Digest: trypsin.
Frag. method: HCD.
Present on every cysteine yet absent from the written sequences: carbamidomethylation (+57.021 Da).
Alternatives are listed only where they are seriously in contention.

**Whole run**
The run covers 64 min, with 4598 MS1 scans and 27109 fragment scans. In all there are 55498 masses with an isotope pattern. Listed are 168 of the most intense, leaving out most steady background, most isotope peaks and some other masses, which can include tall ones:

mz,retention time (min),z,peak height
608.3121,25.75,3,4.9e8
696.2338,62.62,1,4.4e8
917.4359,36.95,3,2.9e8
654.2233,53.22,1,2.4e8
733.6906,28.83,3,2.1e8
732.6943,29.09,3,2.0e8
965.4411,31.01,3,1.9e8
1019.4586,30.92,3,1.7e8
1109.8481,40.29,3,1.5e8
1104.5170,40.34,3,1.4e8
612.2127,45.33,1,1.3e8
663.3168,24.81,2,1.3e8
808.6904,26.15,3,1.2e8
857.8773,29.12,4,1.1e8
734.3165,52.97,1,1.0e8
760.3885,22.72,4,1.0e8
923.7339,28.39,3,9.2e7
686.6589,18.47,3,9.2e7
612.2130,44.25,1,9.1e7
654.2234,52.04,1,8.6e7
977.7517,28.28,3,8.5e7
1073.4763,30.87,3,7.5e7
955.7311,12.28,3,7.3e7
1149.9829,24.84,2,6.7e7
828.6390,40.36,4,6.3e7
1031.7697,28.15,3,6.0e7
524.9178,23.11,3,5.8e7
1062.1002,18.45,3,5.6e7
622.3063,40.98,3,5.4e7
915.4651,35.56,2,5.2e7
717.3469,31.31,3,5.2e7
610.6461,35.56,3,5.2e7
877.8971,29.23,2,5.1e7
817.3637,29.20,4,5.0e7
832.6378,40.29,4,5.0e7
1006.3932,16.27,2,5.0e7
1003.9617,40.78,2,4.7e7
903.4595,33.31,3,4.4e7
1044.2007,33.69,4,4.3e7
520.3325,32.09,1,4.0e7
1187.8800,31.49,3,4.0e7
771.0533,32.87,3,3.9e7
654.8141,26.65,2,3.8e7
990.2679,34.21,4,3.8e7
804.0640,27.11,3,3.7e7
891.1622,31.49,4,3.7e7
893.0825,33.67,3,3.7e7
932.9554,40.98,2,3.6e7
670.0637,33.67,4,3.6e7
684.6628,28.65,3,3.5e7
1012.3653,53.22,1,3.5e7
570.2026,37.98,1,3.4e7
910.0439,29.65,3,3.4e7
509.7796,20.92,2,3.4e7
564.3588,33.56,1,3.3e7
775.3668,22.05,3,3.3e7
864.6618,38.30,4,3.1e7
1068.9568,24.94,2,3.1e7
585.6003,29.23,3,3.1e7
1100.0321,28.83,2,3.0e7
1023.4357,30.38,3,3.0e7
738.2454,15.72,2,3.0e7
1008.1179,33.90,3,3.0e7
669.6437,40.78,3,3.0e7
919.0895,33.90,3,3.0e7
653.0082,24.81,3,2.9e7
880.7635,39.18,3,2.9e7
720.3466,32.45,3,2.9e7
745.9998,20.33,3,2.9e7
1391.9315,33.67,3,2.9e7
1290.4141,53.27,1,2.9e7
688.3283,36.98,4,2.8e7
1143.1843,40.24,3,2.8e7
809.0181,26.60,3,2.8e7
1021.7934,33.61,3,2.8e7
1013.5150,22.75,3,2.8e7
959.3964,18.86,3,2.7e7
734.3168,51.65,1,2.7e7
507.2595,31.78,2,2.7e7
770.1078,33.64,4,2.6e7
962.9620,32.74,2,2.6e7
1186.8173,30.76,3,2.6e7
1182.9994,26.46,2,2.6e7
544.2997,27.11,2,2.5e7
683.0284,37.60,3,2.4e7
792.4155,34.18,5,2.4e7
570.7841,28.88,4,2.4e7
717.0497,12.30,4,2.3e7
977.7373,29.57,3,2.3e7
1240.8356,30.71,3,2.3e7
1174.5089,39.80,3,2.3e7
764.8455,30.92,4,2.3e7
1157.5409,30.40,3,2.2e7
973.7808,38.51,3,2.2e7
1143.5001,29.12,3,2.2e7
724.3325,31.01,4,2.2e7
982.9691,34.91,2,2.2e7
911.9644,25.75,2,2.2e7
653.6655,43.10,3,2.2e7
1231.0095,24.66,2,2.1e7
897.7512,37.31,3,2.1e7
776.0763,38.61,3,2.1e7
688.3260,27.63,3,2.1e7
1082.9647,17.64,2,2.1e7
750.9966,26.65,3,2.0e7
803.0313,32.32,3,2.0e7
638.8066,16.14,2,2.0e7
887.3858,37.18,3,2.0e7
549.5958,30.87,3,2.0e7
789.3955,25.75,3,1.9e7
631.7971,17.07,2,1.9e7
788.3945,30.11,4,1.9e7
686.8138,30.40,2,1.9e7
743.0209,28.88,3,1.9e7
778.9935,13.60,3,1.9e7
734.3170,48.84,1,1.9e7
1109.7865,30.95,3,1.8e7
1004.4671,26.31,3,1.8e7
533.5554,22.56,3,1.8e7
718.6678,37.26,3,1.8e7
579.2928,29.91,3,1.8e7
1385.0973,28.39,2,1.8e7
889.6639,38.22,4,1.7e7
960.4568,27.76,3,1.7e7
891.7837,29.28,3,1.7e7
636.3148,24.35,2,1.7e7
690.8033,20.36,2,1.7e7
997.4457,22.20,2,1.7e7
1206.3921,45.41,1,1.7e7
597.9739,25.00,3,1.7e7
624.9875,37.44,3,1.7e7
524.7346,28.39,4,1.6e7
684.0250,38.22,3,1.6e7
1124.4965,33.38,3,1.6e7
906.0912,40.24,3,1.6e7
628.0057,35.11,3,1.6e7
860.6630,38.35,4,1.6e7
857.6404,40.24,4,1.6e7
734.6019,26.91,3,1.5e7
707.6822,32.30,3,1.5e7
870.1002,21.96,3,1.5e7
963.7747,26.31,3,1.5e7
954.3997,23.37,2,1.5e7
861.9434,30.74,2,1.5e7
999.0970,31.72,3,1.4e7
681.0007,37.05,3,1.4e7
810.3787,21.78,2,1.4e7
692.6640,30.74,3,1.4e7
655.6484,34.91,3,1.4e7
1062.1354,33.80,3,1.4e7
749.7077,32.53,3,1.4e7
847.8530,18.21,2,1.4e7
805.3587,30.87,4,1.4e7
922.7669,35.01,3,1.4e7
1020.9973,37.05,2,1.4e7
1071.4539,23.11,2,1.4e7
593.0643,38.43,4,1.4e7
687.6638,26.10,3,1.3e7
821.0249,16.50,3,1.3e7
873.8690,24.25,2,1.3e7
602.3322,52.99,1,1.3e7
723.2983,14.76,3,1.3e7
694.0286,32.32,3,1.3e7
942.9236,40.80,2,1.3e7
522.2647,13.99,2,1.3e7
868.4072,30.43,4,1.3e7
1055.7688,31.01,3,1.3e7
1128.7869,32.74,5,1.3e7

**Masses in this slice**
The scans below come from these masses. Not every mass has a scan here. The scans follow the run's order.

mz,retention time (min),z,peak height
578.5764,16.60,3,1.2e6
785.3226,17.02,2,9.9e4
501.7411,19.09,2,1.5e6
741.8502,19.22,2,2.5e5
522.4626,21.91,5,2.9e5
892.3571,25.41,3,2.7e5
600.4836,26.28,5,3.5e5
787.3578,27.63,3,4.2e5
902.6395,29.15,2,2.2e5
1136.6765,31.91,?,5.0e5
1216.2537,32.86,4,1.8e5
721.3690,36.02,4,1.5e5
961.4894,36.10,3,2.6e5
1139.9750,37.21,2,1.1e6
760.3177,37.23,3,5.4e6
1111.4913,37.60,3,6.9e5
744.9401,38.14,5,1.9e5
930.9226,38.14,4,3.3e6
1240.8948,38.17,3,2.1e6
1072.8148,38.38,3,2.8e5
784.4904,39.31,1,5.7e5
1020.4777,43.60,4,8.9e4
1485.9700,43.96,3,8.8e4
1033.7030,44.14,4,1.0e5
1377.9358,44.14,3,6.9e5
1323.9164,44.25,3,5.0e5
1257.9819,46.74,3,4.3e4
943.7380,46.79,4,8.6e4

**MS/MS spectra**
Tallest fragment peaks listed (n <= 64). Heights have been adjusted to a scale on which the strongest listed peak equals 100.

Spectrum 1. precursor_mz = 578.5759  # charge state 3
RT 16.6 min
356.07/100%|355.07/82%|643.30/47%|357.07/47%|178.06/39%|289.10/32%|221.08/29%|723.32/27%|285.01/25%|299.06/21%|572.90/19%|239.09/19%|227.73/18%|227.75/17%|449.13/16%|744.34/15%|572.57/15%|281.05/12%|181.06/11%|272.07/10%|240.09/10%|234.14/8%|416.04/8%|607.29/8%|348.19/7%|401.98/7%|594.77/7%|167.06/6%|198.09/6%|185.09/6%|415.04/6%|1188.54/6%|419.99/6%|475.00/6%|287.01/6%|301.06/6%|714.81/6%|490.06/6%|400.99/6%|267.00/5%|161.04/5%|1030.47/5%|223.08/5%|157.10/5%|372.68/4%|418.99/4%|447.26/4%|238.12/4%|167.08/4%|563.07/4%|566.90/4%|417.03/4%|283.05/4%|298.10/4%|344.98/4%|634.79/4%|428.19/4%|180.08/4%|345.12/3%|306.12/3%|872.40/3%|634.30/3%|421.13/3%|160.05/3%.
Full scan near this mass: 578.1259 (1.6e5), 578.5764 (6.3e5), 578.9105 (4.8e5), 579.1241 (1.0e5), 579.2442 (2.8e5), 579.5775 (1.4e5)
Peak identities:
y2 +SK: 234.14
y3 +N: 348.19
y4 +V: 447.26
y5 +C: 607.29
y6 +H: 744.34
y6^2: 372.68
y7 +Q: 872.40
y9 +SA: 1030.47
y11 +SA: 1188.54
y11^2: 594.77
y12^2 +P: 643.30
y13^2 +C: 723.32
b2 +CQ: 289.10
b3 +C: 449.13
y7-NH3^2: 428.19
y12-H2O^2: 634.30
y12-NH3^2: 634.79
y13-NH3^2: 714.81
b2-NH3: 272.07
a3: 421.13
parent-H2O^3: 572.57
parent-NH3^3: 572.90
int CPS: 345.12
Plausible peptides:
  CQCPSASAQHCVNSK [99%]

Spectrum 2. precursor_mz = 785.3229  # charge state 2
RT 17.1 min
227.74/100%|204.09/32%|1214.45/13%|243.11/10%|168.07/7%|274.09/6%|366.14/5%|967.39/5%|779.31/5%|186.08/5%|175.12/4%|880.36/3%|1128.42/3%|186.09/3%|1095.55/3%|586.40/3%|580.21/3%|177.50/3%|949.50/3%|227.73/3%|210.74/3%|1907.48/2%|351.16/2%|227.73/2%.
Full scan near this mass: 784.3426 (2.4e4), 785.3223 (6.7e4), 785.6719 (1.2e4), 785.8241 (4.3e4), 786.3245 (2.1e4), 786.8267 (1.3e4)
Peak identities:
y1 +R: 175.12
y6: 779.31
y7 +T: 880.36
y8 +S: 967.39
y10 +SC: 1214.45
b3 +GGQ: 243.11
Plausible peptides:
  GGQISCSTNQDSCR [90%]

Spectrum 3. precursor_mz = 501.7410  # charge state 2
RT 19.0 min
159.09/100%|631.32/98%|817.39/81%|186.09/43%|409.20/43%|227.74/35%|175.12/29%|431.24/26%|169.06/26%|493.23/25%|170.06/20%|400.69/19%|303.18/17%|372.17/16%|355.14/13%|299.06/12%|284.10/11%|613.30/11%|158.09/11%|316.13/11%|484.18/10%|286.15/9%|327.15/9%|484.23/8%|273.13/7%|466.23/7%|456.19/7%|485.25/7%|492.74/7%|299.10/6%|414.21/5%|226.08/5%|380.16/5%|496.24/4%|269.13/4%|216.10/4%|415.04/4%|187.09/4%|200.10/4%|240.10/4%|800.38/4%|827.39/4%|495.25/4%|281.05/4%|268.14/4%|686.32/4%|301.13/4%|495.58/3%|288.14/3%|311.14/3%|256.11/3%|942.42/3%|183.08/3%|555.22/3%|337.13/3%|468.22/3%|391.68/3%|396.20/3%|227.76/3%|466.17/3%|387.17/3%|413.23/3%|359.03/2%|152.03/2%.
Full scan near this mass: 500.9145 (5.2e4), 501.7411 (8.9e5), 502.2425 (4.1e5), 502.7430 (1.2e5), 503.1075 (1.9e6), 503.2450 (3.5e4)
Peak identities:
y1 +R: 175.12
y2 +Q: 303.18
y3 +Q: 431.24
y5 +EA: 631.32
y6 +W: 817.39
y6^2: 409.20
y7^2 +N: 466.23
b2 +AN: 186.09
b3 +W: 372.17
y2-NH3: 286.15
y3-H2O: 413.23
y3-NH3: 414.21
y4-NH3: 485.25
y5-H2O: 613.30
y6-NH3^2: 400.69
b2-NH3: 169.06
b3-NH3: 355.14
b4-NH3: 484.18
b5-NH3: 555.22
a2: 158.09
parent-H2O^2: 492.74
parent-NH3^2: 493.23
int AQ: 200.10
int NW-CO: 273.13
int WE-CO: 288.14
int NW: 301.13
int WE: 316.13
int WEA: 387.17
imm(W): 159.09
b2+i: 187.09
Plausible peptides:
  ANWEAQQR [99%]

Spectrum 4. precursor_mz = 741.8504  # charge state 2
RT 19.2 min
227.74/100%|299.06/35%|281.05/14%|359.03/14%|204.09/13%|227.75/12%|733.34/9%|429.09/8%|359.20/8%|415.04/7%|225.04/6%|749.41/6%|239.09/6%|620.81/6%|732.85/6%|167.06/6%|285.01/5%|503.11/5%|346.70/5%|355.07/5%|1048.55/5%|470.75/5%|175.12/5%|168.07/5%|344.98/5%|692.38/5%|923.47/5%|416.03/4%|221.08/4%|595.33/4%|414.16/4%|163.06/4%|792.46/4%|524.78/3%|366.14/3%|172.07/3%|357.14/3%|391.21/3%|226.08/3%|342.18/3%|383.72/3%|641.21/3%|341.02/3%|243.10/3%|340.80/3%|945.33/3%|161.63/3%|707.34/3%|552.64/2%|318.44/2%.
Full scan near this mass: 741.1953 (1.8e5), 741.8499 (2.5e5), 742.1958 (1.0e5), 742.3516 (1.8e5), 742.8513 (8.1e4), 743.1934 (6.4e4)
Peak identities:
y1 +R: 175.12
y3 +PS: 359.20
y7^2: 383.72
y9^2 +SS: 470.75
y12^2 +NGE: 620.81
b2 +(+42.01)-AE: 243.10
b3 +N: 357.14
b4 +G: 414.16
y3-NH3: 342.18
y5-NH3: 595.33
y6-NH3: 692.38
y7-NH3: 749.41
y9-NH3: 923.47
parent-H2O^2: 732.85
parent-NH3^2: 733.34
Plausible peptides:
  (+42.01)-AENGESSGPPRPSR [99%]

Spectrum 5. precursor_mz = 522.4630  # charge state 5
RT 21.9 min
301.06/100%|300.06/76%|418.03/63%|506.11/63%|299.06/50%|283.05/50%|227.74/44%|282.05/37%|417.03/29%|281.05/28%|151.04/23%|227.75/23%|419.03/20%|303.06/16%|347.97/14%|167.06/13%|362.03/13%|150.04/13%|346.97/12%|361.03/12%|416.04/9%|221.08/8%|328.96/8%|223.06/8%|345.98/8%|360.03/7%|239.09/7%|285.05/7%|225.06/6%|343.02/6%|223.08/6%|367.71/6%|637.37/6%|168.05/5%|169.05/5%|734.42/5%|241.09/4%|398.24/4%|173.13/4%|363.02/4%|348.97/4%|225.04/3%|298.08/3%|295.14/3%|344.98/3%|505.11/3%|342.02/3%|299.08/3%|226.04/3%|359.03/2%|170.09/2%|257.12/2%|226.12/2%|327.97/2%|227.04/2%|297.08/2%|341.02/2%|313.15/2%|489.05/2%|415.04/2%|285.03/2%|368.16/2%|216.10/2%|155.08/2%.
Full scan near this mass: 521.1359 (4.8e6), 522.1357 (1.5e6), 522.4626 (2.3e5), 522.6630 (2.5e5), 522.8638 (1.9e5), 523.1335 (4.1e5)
Peak identities:
y4: 398.24
y7 +PAA: 637.37
y8 +P: 734.42
y8^2: 367.71
b3 +GGT: 216.10
b4 +P: 313.15
b4-H2O: 295.14
Plausible peptides:
  GGTPPQQQQQQQQQPGASPPAAPGPK [60%]

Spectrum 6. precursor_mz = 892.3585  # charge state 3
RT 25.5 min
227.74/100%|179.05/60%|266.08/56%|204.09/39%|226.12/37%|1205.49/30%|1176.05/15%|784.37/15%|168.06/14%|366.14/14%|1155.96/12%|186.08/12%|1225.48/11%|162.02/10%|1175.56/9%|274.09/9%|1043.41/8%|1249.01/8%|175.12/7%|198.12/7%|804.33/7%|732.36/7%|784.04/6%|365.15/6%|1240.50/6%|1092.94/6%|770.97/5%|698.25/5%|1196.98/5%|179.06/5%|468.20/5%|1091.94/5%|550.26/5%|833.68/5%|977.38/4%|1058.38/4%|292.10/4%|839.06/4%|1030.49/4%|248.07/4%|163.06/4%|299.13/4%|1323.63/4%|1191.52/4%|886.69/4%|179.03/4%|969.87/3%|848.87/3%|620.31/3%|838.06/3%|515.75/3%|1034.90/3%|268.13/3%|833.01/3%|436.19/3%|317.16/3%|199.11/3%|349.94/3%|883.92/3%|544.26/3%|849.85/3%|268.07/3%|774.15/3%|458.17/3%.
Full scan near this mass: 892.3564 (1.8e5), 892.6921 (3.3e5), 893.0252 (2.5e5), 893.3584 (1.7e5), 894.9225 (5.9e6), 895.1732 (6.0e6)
Peak identities:
y1 +C: 179.05
y2 +S: 266.08
y3 +V: 365.15
y8: 977.38
y22^2: 1225.48
b2 +PQ: 226.12
b16^2: 849.85
b21^2: 1155.96
b22^2 +V: 1205.49
b23^2 +S: 1249.01
y2-H2O: 248.07
b22-NH3^2: 1196.98
b23-NH3^2: 1240.50
a2: 198.12
int PCTHSD: 698.25
Plausible peptides:
  PQPCTHSDSSEGMGQVNHTMEVSC [60%]

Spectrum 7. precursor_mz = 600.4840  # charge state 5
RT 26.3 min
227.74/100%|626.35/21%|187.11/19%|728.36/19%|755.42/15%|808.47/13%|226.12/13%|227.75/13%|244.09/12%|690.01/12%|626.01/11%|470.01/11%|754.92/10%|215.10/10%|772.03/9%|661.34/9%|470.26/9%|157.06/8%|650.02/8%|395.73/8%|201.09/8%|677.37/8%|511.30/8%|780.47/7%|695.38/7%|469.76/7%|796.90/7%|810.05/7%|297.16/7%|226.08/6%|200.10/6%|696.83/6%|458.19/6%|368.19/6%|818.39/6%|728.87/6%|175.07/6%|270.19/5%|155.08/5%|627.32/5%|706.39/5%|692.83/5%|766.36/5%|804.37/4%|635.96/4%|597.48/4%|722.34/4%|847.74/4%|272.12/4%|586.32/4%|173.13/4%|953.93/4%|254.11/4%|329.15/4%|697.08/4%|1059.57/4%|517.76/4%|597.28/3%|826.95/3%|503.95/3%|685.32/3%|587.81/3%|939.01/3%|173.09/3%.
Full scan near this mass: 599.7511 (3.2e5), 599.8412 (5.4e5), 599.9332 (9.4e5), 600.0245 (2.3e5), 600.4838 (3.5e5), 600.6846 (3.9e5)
Peak identities:
y7: 818.39
y14^2: 796.90
y17^3 +SSL: 627.32
y19^3 +ST: 690.01
y21^3 +MD: 772.03
y22^3 +N: 810.05
y23^3 +I: 847.74
b2 +DV: 215.10
b4 +DQ: 458.19
b6 +IN: 685.32
a2: 187.11
Plausible peptides:
  DVDQINMDSTSSLHGSSLHRPSTEQTR [90%]

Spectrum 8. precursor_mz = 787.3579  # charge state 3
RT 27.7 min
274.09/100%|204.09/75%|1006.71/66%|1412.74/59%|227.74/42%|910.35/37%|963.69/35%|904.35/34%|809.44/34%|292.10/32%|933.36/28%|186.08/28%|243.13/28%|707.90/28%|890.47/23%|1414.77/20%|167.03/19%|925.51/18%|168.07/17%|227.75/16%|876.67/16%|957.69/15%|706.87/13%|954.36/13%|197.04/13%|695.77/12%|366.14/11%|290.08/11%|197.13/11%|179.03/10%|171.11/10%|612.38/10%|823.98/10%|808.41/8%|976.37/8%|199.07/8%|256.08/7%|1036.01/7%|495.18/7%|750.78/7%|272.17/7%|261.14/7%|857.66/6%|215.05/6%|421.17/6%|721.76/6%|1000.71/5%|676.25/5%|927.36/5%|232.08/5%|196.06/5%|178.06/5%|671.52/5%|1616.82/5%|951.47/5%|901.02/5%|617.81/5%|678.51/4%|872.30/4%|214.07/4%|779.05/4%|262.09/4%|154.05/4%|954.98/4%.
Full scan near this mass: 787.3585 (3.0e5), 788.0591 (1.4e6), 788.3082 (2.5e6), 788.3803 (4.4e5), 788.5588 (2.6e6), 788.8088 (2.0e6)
Peak identities: -
Plausible peptides: unknown

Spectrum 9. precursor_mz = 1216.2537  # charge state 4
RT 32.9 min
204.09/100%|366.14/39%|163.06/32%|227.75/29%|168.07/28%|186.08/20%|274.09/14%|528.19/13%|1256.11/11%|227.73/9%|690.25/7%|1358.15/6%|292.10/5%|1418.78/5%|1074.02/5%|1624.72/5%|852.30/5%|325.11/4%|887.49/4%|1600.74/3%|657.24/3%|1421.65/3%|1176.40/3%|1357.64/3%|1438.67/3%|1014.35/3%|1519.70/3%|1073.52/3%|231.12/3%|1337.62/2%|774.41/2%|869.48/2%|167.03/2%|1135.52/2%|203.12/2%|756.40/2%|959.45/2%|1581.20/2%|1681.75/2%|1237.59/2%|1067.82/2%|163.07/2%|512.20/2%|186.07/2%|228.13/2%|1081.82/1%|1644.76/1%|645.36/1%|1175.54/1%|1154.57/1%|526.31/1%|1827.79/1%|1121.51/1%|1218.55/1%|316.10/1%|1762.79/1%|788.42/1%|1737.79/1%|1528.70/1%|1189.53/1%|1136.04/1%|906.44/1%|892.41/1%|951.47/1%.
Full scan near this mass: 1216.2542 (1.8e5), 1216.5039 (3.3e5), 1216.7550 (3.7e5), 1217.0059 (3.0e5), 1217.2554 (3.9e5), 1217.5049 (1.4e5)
Peak identities:
y11: 1121.51
y12 +P: 1218.55
b2 +MV: 231.12
b6: 645.36
b7 +E: 774.41
b8 +L: 887.49
y9-H2O: 959.45
b5-H2O: 526.31
b7-H2O: 756.40
b8-H2O: 869.48
b15-NH3: 1528.70
a2: 203.12
oxonium HexNAc-2H2O: 168.07
oxonium HexNAc-H2O: 186.08
oxonium HexNAc: 204.09
oxonium NeuAc-H2O: 274.09
oxonium NeuAc: 292.10
oxonium HexHexNAc: 366.14
oxonium HexHexNAcFuc: 512.20
oxonium Hex2HexNAc: 528.19
oxonium HexHexNAcNeuAc: 657.24
Y1^2: 1154.57
Y2^2: 1256.11
Plausible peptides:
  MVVTLTELPSGNDTSGLENK, glycosylated (about 2757 Da of glycan, composition uncertain) [90%]

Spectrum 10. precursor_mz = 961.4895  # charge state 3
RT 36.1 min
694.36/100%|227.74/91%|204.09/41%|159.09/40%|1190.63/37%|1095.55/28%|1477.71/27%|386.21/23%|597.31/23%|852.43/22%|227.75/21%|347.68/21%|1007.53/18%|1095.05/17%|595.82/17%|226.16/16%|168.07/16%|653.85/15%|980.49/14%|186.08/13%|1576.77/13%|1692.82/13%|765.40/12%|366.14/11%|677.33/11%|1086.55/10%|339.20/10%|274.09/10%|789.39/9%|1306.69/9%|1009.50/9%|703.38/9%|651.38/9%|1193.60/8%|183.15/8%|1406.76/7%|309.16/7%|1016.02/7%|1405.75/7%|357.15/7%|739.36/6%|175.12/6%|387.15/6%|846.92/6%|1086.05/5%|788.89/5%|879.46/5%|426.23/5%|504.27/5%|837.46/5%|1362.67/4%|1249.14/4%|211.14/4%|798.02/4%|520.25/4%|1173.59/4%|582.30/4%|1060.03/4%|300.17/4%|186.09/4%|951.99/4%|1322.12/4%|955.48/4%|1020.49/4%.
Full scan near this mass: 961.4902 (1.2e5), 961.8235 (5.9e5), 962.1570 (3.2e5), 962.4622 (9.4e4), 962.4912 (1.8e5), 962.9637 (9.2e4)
Peak identities:
y1 +R: 175.12
y3 +PN: 386.21
y5 +PN: 597.31
y6 +P: 694.36
y6^2: 347.68
y7 +A: 765.40
y8 +S: 852.43
y9 +Q: 980.49
y11 +PL: 1190.63
y11^2: 595.82
y13 +GD: 1362.67
y14 +N(+0.98): 1477.71
y14^2: 739.36
y15 +V: 1576.77
y15^2: 788.89
b2 +AN: 186.09
b4 +GN: 357.15
b6 +PK: 582.30
b9 +PTV: 879.46
b10 +Q: 1007.53
b10^2: 504.27
b11 +W: 1193.60
b12 +L: 1306.69
b12^2: 653.85
b13 +V: 1405.75
b13^2: 703.38
b16 +N(+0.98)GD: 1692.82
b16^2: 846.92
b18^2 +PL: 951.99
b19^2 +Q: 1016.02
b21^2 +SA: 1095.05
b24^2 +PPN: 1249.14
y6-NH3: 677.33
y11-NH3: 1173.59
b21-H2O^2: 1086.05
b21-NH3^2: 1086.55
parent-H2O^3: 955.48
int PL-CO: 183.15
int PL: 211.14
int PK: 226.16
int WL: 300.17
int PPN: 309.16
int PLQ: 339.20
int VN(+0.98)GD: 387.15
int PTVQ: 426.23
int PPNPN: 520.25
int PKPTVQ: 651.38
imm(W): 159.09
y15^2+i: 789.39
b21^2+i: 1095.55
b13+i: 1406.76
Plausible peptides:
  ANGNPKPTVQWLVN(+0.98)GDPLQSAPPNPNR [99%]

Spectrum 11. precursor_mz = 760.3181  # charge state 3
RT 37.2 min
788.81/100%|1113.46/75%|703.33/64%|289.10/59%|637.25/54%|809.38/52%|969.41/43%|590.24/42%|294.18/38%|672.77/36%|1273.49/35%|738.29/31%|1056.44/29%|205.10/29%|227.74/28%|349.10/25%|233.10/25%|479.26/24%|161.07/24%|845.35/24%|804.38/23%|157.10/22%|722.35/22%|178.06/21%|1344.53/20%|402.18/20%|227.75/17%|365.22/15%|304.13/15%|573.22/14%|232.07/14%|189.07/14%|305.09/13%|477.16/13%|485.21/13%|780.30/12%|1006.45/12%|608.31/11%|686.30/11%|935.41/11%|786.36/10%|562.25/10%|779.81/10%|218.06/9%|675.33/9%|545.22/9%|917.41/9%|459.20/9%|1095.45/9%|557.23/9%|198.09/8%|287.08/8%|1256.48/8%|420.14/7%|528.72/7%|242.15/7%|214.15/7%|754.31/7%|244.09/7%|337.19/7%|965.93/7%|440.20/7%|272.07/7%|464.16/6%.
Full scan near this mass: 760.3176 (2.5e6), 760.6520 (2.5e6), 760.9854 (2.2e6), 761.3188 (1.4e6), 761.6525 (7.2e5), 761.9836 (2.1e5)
Peak identities:
y2 +FK: 294.18
y3 +A: 365.22
y4 +N: 479.26
y5 +E: 608.31
y6 +N: 722.35
y7 +S: 809.38
y8 +C: 969.41
y8^2: 485.21
y9 +S: 1056.44
y9^2: 528.72
y10 +G: 1113.46
y10^2: 557.23
y11 +C: 1273.49
y11^2: 637.25
y12 +A: 1344.53
y12^2: 672.77
y13^2 +M: 738.29
y14^2 +T: 788.81
y15^2 +I: 845.35
y17^2 +QL: 965.93
b2 +GM: 189.07
b3 +C: 349.10
b4 +Q: 477.16
b5 +L: 590.24
b6 +I: 703.33
b7 +T: 804.38
b8 +M: 935.41
b9 +A: 1006.45
y10-H2O: 1095.45
y14-H2O^2: 779.81
y14-NH3^2: 780.30
b5-NH3: 573.22
b6-NH3: 686.30
b7-H2O: 786.36
b8-H2O: 917.41
a2: 161.07
a5: 562.25
a6: 675.33
parent-H2O^3: 754.31
int TM-CO: 205.10
int QL-CO: 214.15
int CG: 218.06
int AC: 232.07
int TM: 233.10
int QL: 242.15
int NE: 244.09
int CGS-H2O: 287.08
int CQ: 289.10
int TMA: 304.13
int CGS: 305.09
int CQL: 402.18
int MCQ: 420.14
int TMAC: 464.16
Plausible peptides:
  GMCQLITMACGSCSNENAFK [99%]

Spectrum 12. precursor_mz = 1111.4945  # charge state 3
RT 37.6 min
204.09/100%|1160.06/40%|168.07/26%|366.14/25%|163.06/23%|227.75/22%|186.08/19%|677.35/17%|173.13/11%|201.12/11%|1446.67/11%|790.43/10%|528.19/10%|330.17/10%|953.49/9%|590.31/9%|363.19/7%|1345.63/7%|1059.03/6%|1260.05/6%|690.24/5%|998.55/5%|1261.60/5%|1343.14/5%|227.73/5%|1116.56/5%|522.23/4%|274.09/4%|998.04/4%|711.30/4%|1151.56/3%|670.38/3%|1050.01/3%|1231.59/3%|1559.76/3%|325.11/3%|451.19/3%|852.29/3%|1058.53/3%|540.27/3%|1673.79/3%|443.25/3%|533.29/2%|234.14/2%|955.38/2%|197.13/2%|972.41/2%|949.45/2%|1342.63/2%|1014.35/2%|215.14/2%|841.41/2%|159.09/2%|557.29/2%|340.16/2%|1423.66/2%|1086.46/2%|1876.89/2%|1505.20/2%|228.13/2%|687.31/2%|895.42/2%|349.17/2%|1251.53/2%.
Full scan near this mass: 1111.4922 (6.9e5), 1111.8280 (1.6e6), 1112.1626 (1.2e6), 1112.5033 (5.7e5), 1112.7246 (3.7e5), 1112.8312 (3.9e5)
Peak identities:
y3 +SEK: 363.19
y5 +GL: 533.29
y6 +G: 590.31
y7 +S: 677.35
y8 +L: 790.43
y9 +Y: 953.49
y10 +Y: 1116.56
y11 +D: 1231.59
y12 +N: 1345.63
y13 +T: 1446.67
y14 +L: 1559.76
y15 +N: 1673.79
b2 +TV: 201.12
b3 +E: 330.17
b4 +I: 443.25
b5 +N: 557.29
b6 +L: 670.38
b5-NH3: 540.27
a2: 173.13
oxonium HexNAc-2H2O: 168.07
oxonium HexNAc-H2O: 186.08
oxonium HexNAc: 204.09
oxonium HexHexNAc: 366.14
oxonium Hex2HexNAc: 528.19
Y2^3: 841.41
Y3^3: 895.42
Y0^2: 1058.53
Y1^2: 1160.06
Y2^2: 1261.60
Y3^2: 1342.63
Y4^2: 1423.66
int LT-H2O: 197.13
int LT: 215.14
int IN: 228.13
Y0^2+i: 1059.03
Y3^2+i: 1343.14
Plausible peptides:
  TVEINLTNDYYLSGGLSEK plus an N-glycan near 1216 Da; its composition is open [90%]

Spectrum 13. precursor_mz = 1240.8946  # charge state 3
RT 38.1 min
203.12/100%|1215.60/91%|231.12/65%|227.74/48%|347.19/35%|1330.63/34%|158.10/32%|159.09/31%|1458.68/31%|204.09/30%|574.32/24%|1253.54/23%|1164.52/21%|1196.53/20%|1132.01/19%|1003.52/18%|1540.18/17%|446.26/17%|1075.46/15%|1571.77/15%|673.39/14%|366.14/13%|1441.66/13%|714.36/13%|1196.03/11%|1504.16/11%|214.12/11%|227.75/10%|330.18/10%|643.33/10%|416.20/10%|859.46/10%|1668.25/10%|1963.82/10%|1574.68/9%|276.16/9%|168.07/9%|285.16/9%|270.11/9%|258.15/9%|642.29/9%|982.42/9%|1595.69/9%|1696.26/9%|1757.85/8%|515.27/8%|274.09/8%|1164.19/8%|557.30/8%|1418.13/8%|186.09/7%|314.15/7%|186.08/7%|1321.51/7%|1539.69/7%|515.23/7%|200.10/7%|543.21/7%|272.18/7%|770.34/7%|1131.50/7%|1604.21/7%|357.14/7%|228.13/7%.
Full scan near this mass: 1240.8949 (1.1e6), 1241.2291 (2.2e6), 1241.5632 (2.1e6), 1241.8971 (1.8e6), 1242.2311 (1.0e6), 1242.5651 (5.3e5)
Peak identities:
y2 +EK: 276.16
y3 +A: 347.19
y4 +V: 446.26
y5 +Q: 574.32
y6 +V: 673.39
y7 +W: 859.46
y9 +GS: 1003.52
y11 +PD: 1215.60
y12 +D: 1330.63
y13 +Q: 1458.68
y14 +I: 1571.77
y15 +W: 1757.85
y25^2: 1418.13
y27^2 +GD: 1504.16
y28^2 +A: 1539.69
y32^2: 1696.26
y33^3 +V: 1164.19
b2 +MV: 231.12
b3 +V: 330.18
b6 +GGA: 515.27
b7 +Q: 643.33
b8 +A: 714.36
b13: 1131.50
b20: 1963.82
b20^2: 982.42
b21^2 +W: 1075.46
b22^2 +I: 1132.01
b23^2 +Q: 1196.03
b24^2 +D: 1253.54
y2-H2O: 258.15
y5-NH3: 557.30
y13-NH3: 1441.66
a2: 203.12
int GGA: 186.09
int AQ: 200.10
int VGG: 214.12
int VQ: 228.13
int PDG: 270.11
int VGGA: 285.16
int GGAQ: 314.15
int PDGS: 357.14
int PDGSWV: 642.29
imm(W): 159.09
y33^3+i: 1164.52
b23^2+i: 1196.53
y28^2+i: 1540.18
Plausible peptides:
  MVVGGAQAGDSGTYHCTAAEWIQDPDGSWVQVAEK [99%]

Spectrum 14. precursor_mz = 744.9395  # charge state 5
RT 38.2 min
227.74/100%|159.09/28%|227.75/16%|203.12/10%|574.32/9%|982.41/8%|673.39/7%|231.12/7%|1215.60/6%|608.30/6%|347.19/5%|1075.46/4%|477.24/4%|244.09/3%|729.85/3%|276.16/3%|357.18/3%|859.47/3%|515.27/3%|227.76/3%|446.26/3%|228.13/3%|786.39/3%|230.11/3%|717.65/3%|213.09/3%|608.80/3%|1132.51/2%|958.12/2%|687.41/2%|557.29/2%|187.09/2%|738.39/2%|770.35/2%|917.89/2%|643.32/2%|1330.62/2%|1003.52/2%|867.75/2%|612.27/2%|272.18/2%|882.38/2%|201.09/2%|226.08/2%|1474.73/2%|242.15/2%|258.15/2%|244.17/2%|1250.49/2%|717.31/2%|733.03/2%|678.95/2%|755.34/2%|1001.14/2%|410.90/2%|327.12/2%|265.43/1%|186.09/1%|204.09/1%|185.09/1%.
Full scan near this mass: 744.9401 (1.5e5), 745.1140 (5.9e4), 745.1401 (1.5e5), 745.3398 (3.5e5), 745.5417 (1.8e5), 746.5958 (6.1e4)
Same neutral mass as scan 13, at another charge and at about the same time. Shared peaks include scan 13's y3, y4, y5, y6, y7, y9, y11 and y12.
Peak identities:
y2 +EK: 276.16
y3 +A: 347.19
y4 +V: 446.26
y5 +Q: 574.32
y6 +V: 673.39
y7 +W: 859.47
y9 +GS: 1003.52
y11 +PD: 1215.60
y11^2: 608.30
y12 +D: 1330.62
y13^2 +Q: 729.85
y14^2 +I: 786.39
b2 +MV: 231.12
b6: 515.27
b7 +Q: 643.32
b18^2: 882.38
b19^2 +A: 917.89
b20^2 +E: 982.41
b21^2 +W: 1075.46
y2-H2O: 258.15
y5-NH3: 557.29
a2: 203.12
int GGA: 186.09
int AGD: 244.09
int IQD: 357.18
imm(W): 159.09
Plausible peptides:
  MVVGGAQAGDSGTYHCTAAEWIQDPDGSWVQVAEK [99%]

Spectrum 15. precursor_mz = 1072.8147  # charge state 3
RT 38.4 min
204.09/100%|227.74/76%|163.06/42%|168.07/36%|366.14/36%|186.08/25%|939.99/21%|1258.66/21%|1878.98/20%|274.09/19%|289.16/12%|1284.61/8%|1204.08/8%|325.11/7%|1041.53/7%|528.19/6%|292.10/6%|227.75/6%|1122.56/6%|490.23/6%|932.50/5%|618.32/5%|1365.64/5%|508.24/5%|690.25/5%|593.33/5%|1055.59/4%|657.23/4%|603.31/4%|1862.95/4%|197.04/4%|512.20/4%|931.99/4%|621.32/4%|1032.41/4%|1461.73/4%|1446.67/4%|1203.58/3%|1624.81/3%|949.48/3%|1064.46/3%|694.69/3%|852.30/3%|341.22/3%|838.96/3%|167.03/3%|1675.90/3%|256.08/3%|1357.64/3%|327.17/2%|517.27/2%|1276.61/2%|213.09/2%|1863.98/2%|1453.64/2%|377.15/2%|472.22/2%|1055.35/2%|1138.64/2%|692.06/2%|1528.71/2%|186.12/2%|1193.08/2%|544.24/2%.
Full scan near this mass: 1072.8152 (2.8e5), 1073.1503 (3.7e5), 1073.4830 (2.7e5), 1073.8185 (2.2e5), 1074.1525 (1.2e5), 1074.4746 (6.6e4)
Peak identities:
y2 +NR: 289.16
y4 +LD: 517.27
y5 +T: 618.32
y9: 1055.59
b5: 508.24
b6 +I: 621.32
b5-H2O: 490.23
b6-H2O: 603.31
a6: 593.33
oxonium HexNAc-2H2O: 168.07
oxonium HexNAc-H2O: 186.08
oxonium HexNAc: 204.09
oxonium HexHexNAc: 366.14
oxonium Hex2HexNAc: 528.19
Y2^3: 694.69
Y1^2: 939.99
Y2^2: 1041.53
Y3^2: 1122.56
Y4^2: 1203.58
Y5^2: 1284.61
Y0: 1675.90
Y1: 1878.98
int LNL: 341.22
Y4^2+i: 1204.08
Plausible peptides:
  LSYSGIPLNLTLDNR carrying about 1541 Da of N-glycan of unsettled composition [90%]

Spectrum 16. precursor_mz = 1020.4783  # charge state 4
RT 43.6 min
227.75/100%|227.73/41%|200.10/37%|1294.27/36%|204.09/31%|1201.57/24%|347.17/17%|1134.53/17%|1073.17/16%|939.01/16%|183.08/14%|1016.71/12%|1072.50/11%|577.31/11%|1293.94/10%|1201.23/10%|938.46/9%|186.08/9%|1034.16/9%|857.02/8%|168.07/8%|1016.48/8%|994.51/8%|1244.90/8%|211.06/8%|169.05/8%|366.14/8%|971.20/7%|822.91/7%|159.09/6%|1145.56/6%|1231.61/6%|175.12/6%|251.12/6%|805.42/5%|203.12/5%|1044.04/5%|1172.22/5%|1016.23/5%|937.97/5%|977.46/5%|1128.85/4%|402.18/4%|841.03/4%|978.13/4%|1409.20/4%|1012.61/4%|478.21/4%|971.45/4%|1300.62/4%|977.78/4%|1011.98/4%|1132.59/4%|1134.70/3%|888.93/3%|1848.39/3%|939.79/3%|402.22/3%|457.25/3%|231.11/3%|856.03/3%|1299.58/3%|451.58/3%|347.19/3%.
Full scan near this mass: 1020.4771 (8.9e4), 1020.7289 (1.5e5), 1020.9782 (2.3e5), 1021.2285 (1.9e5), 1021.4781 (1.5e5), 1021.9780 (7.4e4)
Peak identities:
y1 +R: 175.12
y5: 577.31
y7 +LD: 805.42
y10 +PQD: 1145.56
y15^2: 822.91
y18^2 +IVM: 994.51
y19^2 +V: 1044.04
y22^2 +SCQ: 1231.61
y26^3: 977.46
y28^3 +GL: 1034.16
y29^3 +D: 1072.50
y30^3 +W: 1134.53
y31^3 +L: 1172.22
y32^3 +S: 1201.23
y33^3 +M: 1244.90
y34^3 +F: 1293.94
b2 +AQ: 200.10
b3 +F: 347.17
b4 +M: 478.21
y3-NH3: 402.22
b2-NH3: 183.08
imm(W): 159.09
y32^3+i: 1201.57
y34^3+i: 1294.27
Plausible peptides:
  AQFMSLWDGLDTDHSCQVIVMGATNRPQDLDSAIMR [90%]

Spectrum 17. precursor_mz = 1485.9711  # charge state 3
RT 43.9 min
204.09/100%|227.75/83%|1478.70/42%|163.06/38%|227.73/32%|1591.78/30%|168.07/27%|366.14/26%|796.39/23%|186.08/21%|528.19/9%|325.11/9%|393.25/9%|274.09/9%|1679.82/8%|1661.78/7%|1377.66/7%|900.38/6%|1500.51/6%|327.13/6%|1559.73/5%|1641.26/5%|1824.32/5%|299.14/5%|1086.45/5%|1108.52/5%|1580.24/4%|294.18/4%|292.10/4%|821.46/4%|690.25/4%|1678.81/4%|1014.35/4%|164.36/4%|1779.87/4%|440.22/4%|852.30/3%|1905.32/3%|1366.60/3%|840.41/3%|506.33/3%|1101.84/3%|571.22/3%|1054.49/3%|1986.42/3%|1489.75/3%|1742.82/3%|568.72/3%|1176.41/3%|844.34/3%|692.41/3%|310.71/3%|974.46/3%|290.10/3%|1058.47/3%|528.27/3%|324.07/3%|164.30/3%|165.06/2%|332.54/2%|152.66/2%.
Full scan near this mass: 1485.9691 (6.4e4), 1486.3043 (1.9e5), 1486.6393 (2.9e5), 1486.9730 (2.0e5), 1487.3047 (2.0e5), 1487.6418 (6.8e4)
Peak identities:
y2 +FK: 294.18
y3 +V: 393.25
y4 +I: 506.33
y5 +W: 692.41
y6 +E: 821.46
y13: 1591.78
y13^2: 796.39
y14 +S: 1678.81
y15 +T: 1779.87
b2 +YY: 327.13
b3 +I: 440.22
b8: 974.46
y14-NH3: 1661.78
b7-NH3: 844.34
a2: 299.14
oxonium HexNAc-2H2O: 168.07
oxonium HexNAc-H2O: 186.08
oxonium HexNAc: 204.09
oxonium HexHexNAc: 366.14
oxonium Hex2HexNAc: 528.19
Y1^2: 1478.70
Y2^2: 1580.24
int PPCTD: 571.22
y14+i: 1679.82
Plausible peptides:
  YYIYNGSLTSPPCTDTVEWIVFK plus an N-glycan near 1703 Da; its composition is open [90%]

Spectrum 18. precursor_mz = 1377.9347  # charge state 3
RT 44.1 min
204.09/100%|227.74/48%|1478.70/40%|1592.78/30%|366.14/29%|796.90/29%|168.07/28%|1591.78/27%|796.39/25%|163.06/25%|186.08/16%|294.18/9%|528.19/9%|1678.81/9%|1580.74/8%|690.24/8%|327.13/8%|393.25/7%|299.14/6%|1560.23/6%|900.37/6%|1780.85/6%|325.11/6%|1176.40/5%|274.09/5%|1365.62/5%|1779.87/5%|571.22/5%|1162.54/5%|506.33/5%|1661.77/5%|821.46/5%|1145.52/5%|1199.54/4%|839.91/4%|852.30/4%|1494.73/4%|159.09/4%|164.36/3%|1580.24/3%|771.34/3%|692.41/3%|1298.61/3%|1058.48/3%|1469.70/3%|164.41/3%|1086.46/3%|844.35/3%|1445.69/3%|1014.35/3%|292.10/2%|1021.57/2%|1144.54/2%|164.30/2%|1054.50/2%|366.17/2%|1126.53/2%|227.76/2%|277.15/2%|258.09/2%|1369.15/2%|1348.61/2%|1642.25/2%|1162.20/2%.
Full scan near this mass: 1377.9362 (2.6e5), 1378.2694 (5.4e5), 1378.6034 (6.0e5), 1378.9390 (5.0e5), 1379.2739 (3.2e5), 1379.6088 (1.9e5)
Peak identities:
y2 +FK: 294.18
y3 +V: 393.25
y4 +I: 506.33
y5 +W: 692.41
y6 +E: 821.46
y8 +TV: 1021.57
y12: 1494.73
y13 +P: 1591.78
y13^2: 796.39
y14 +S: 1678.81
y14^2: 839.91
y15 +T: 1779.87
b2 +YY: 327.13
b10: 1162.54
y2-NH3: 277.15
b7-NH3: 844.35
b9-NH3: 1058.48
b10-H2O: 1144.54
b10-NH3: 1145.52
a2: 299.14
oxonium HexNAc-2H2O: 168.07
oxonium HexNAc-H2O: 186.08
oxonium HexNAc: 204.09
oxonium HexHexNAc: 366.14
oxonium Hex2HexNAc: 528.19
Y1^2: 1478.70
Y2^2: 1580.24
int PC: 258.09
int PPCTD: 571.22
imm(W): 159.09
y13^2+i: 796.90
Y2^2+i: 1580.74
y13+i: 1592.78
Plausible peptides:
  YYIYNGSLTSPPCTDTVEWIVFK with an N-glycan of about 1378 Da, composition not settled [90%]

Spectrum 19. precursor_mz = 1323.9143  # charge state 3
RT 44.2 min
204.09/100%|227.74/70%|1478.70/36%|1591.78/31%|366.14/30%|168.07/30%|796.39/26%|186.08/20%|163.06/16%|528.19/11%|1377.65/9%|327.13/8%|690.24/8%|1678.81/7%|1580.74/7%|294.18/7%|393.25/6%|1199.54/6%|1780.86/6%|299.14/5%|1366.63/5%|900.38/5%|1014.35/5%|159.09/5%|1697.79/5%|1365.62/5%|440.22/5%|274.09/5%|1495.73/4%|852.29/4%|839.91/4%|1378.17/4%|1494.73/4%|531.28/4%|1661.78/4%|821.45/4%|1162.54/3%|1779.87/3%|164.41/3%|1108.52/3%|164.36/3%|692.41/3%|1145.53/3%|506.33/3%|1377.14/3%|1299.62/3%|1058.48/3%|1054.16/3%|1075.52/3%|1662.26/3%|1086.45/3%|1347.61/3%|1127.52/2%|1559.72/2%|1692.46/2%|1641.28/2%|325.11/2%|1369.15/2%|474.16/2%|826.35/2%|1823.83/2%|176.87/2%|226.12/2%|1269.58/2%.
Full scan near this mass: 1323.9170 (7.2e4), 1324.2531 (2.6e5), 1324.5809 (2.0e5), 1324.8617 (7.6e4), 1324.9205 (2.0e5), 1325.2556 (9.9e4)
Peak identities: -
Plausible peptides: no peptide assigned

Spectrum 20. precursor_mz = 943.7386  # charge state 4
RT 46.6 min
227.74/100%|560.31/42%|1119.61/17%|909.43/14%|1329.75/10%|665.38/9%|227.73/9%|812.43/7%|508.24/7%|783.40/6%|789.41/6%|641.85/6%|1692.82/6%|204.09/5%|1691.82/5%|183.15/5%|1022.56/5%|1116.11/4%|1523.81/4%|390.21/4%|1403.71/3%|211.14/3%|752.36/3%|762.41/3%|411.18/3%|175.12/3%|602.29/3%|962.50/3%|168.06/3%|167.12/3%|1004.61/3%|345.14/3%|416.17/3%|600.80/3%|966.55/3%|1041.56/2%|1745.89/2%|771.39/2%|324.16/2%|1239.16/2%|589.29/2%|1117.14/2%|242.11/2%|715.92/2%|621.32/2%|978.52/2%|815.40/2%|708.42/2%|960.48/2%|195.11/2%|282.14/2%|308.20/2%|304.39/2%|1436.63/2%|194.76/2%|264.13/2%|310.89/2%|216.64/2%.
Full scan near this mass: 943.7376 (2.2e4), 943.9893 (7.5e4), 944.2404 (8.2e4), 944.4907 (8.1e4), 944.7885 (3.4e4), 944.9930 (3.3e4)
Peak identities:
y1 +R: 175.12
y4 +GSA: 390.21
y6 +PD: 602.29
y8 +PL: 812.43
y10 +PL: 1022.56
y11 +P: 1119.61
y11^2: 560.31
y13 +PL: 1329.75
y13^2: 665.38
b3 +SEQ: 345.14
b4 +A: 416.17
b9: 909.43
b17: 1691.82
int LPP: 308.20
int PPE: 324.16
int PPTD: 411.18
int PPPTD: 508.24
int PPPTDL: 621.32
b17+i: 1692.82
Plausible peptides:
  SEQAGPPELPPPPPPAEPPPTDLMPLPPLPLPDGSAR [90%]

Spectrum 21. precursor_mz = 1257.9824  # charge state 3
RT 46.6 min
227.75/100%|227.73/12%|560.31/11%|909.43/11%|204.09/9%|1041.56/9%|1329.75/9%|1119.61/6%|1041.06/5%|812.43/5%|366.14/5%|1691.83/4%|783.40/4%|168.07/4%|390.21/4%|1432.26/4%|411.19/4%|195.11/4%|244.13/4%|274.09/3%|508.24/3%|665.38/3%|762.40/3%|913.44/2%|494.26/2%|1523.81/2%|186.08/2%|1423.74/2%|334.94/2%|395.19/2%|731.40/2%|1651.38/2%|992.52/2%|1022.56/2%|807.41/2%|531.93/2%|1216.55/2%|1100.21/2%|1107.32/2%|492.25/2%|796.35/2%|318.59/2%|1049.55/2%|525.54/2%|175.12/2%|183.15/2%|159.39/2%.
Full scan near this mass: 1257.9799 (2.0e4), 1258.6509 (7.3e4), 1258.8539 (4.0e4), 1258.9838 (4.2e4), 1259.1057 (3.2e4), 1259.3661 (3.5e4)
Same neutral mass as scan 20, in a different charge state and at about the same time. Shared peaks include scan 20's y1, y4, y8, y10, y11, y11^2, y13 and y13^2.
Peak identities:
y1 +R: 175.12
y4 +GSA: 390.21
y8: 812.43
y10 +PL: 1022.56
y11 +P: 1119.61
y11^2: 560.31
y13 +PL: 1329.75
y13^2: 665.38
y19^2: 992.52
y20^2 +P: 1041.06
y28^2: 1432.26
b8: 796.35
b9 +L: 909.43
b17: 1691.83
y28-NH3^2: 1423.74
int PPAE: 395.19
int PPTD: 411.19
int PPPAE: 492.25
int PPPTD: 508.24
y20^2+i: 1041.56
Plausible peptides:
  SEQAGPPELPPPPPPAEPPPTDLMPLPPLPLPDGSAR [90%]

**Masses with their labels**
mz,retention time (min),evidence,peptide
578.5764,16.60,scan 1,CQCPSASAQHCVNSK
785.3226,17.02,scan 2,GGQISCSTNQDSCR
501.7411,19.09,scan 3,ANWEAQQR
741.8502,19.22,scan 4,(+42.01)-AENGESSGPPRPSR
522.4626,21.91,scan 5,GGTPPQQQQQQQQQPGASPPAAPGPK (uncertain)
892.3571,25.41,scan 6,PQPCTHSDSSEGMGQVNHTMEVSC (uncertain)
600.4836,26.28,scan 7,DVDQINMDSTSSLHGSSLHRPSTEQTR
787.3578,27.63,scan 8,unknown
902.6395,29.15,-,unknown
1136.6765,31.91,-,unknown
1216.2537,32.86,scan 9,MVVTLTELPSGNDTSGLENK plus an N-glycan near 2757 Da; its composition is open
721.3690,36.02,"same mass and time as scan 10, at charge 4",ANGNPKPTVQWLVN(+0.98)GDPLQSAPPNPNR
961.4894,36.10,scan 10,ANGNPKPTVQWLVN(+0.98)GDPLQSAPPNPNR
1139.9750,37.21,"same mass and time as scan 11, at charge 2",GMCQLITMACGSCSNENAFK
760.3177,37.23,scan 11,GMCQLITMACGSCSNENAFK
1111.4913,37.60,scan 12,TVEINLTNDYYLSGGLSEK carrying about 1216 Da of N-glycan of unsettled composition
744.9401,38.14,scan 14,MVVGGAQAGDSGTYHCTAAEWIQDPDGSWVQVAEK
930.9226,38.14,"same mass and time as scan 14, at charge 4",MVVGGAQAGDSGTYHCTAAEWIQDPDGSWVQVAEK
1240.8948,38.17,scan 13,MVVGGAQAGDSGTYHCTAAEWIQDPDGSWVQVAEK
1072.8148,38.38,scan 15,LSYSGIPLNLTLDNR carrying about 1541 Da of N-glycan of unsettled composition
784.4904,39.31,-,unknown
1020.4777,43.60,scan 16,AQFMSLWDGLDTDHSCQVIVMGATNRPQDLDSAIMR
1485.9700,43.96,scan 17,YYIYNGSLTSPPCTDTVEWIVFK carrying about 1703 Da of N-glycan of unsettled composition
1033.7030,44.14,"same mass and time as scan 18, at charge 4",YYIYNGSLTSPPCTDTVEWIVFK plus an N-glycan near 1378 Da; its composition is open
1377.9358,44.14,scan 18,YYIYNGSLTSPPCTDTVEWIVFK carrying about 1378 Da of N-glycan of unsettled composition
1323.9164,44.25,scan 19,unknown
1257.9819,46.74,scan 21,SEQAGPPELPPPPPPAEPPPTDLMPLPPLPLPDGSAR
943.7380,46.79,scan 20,SEQAGPPELPPPPPPAEPPPTDLMPLPPLPLPDGSAR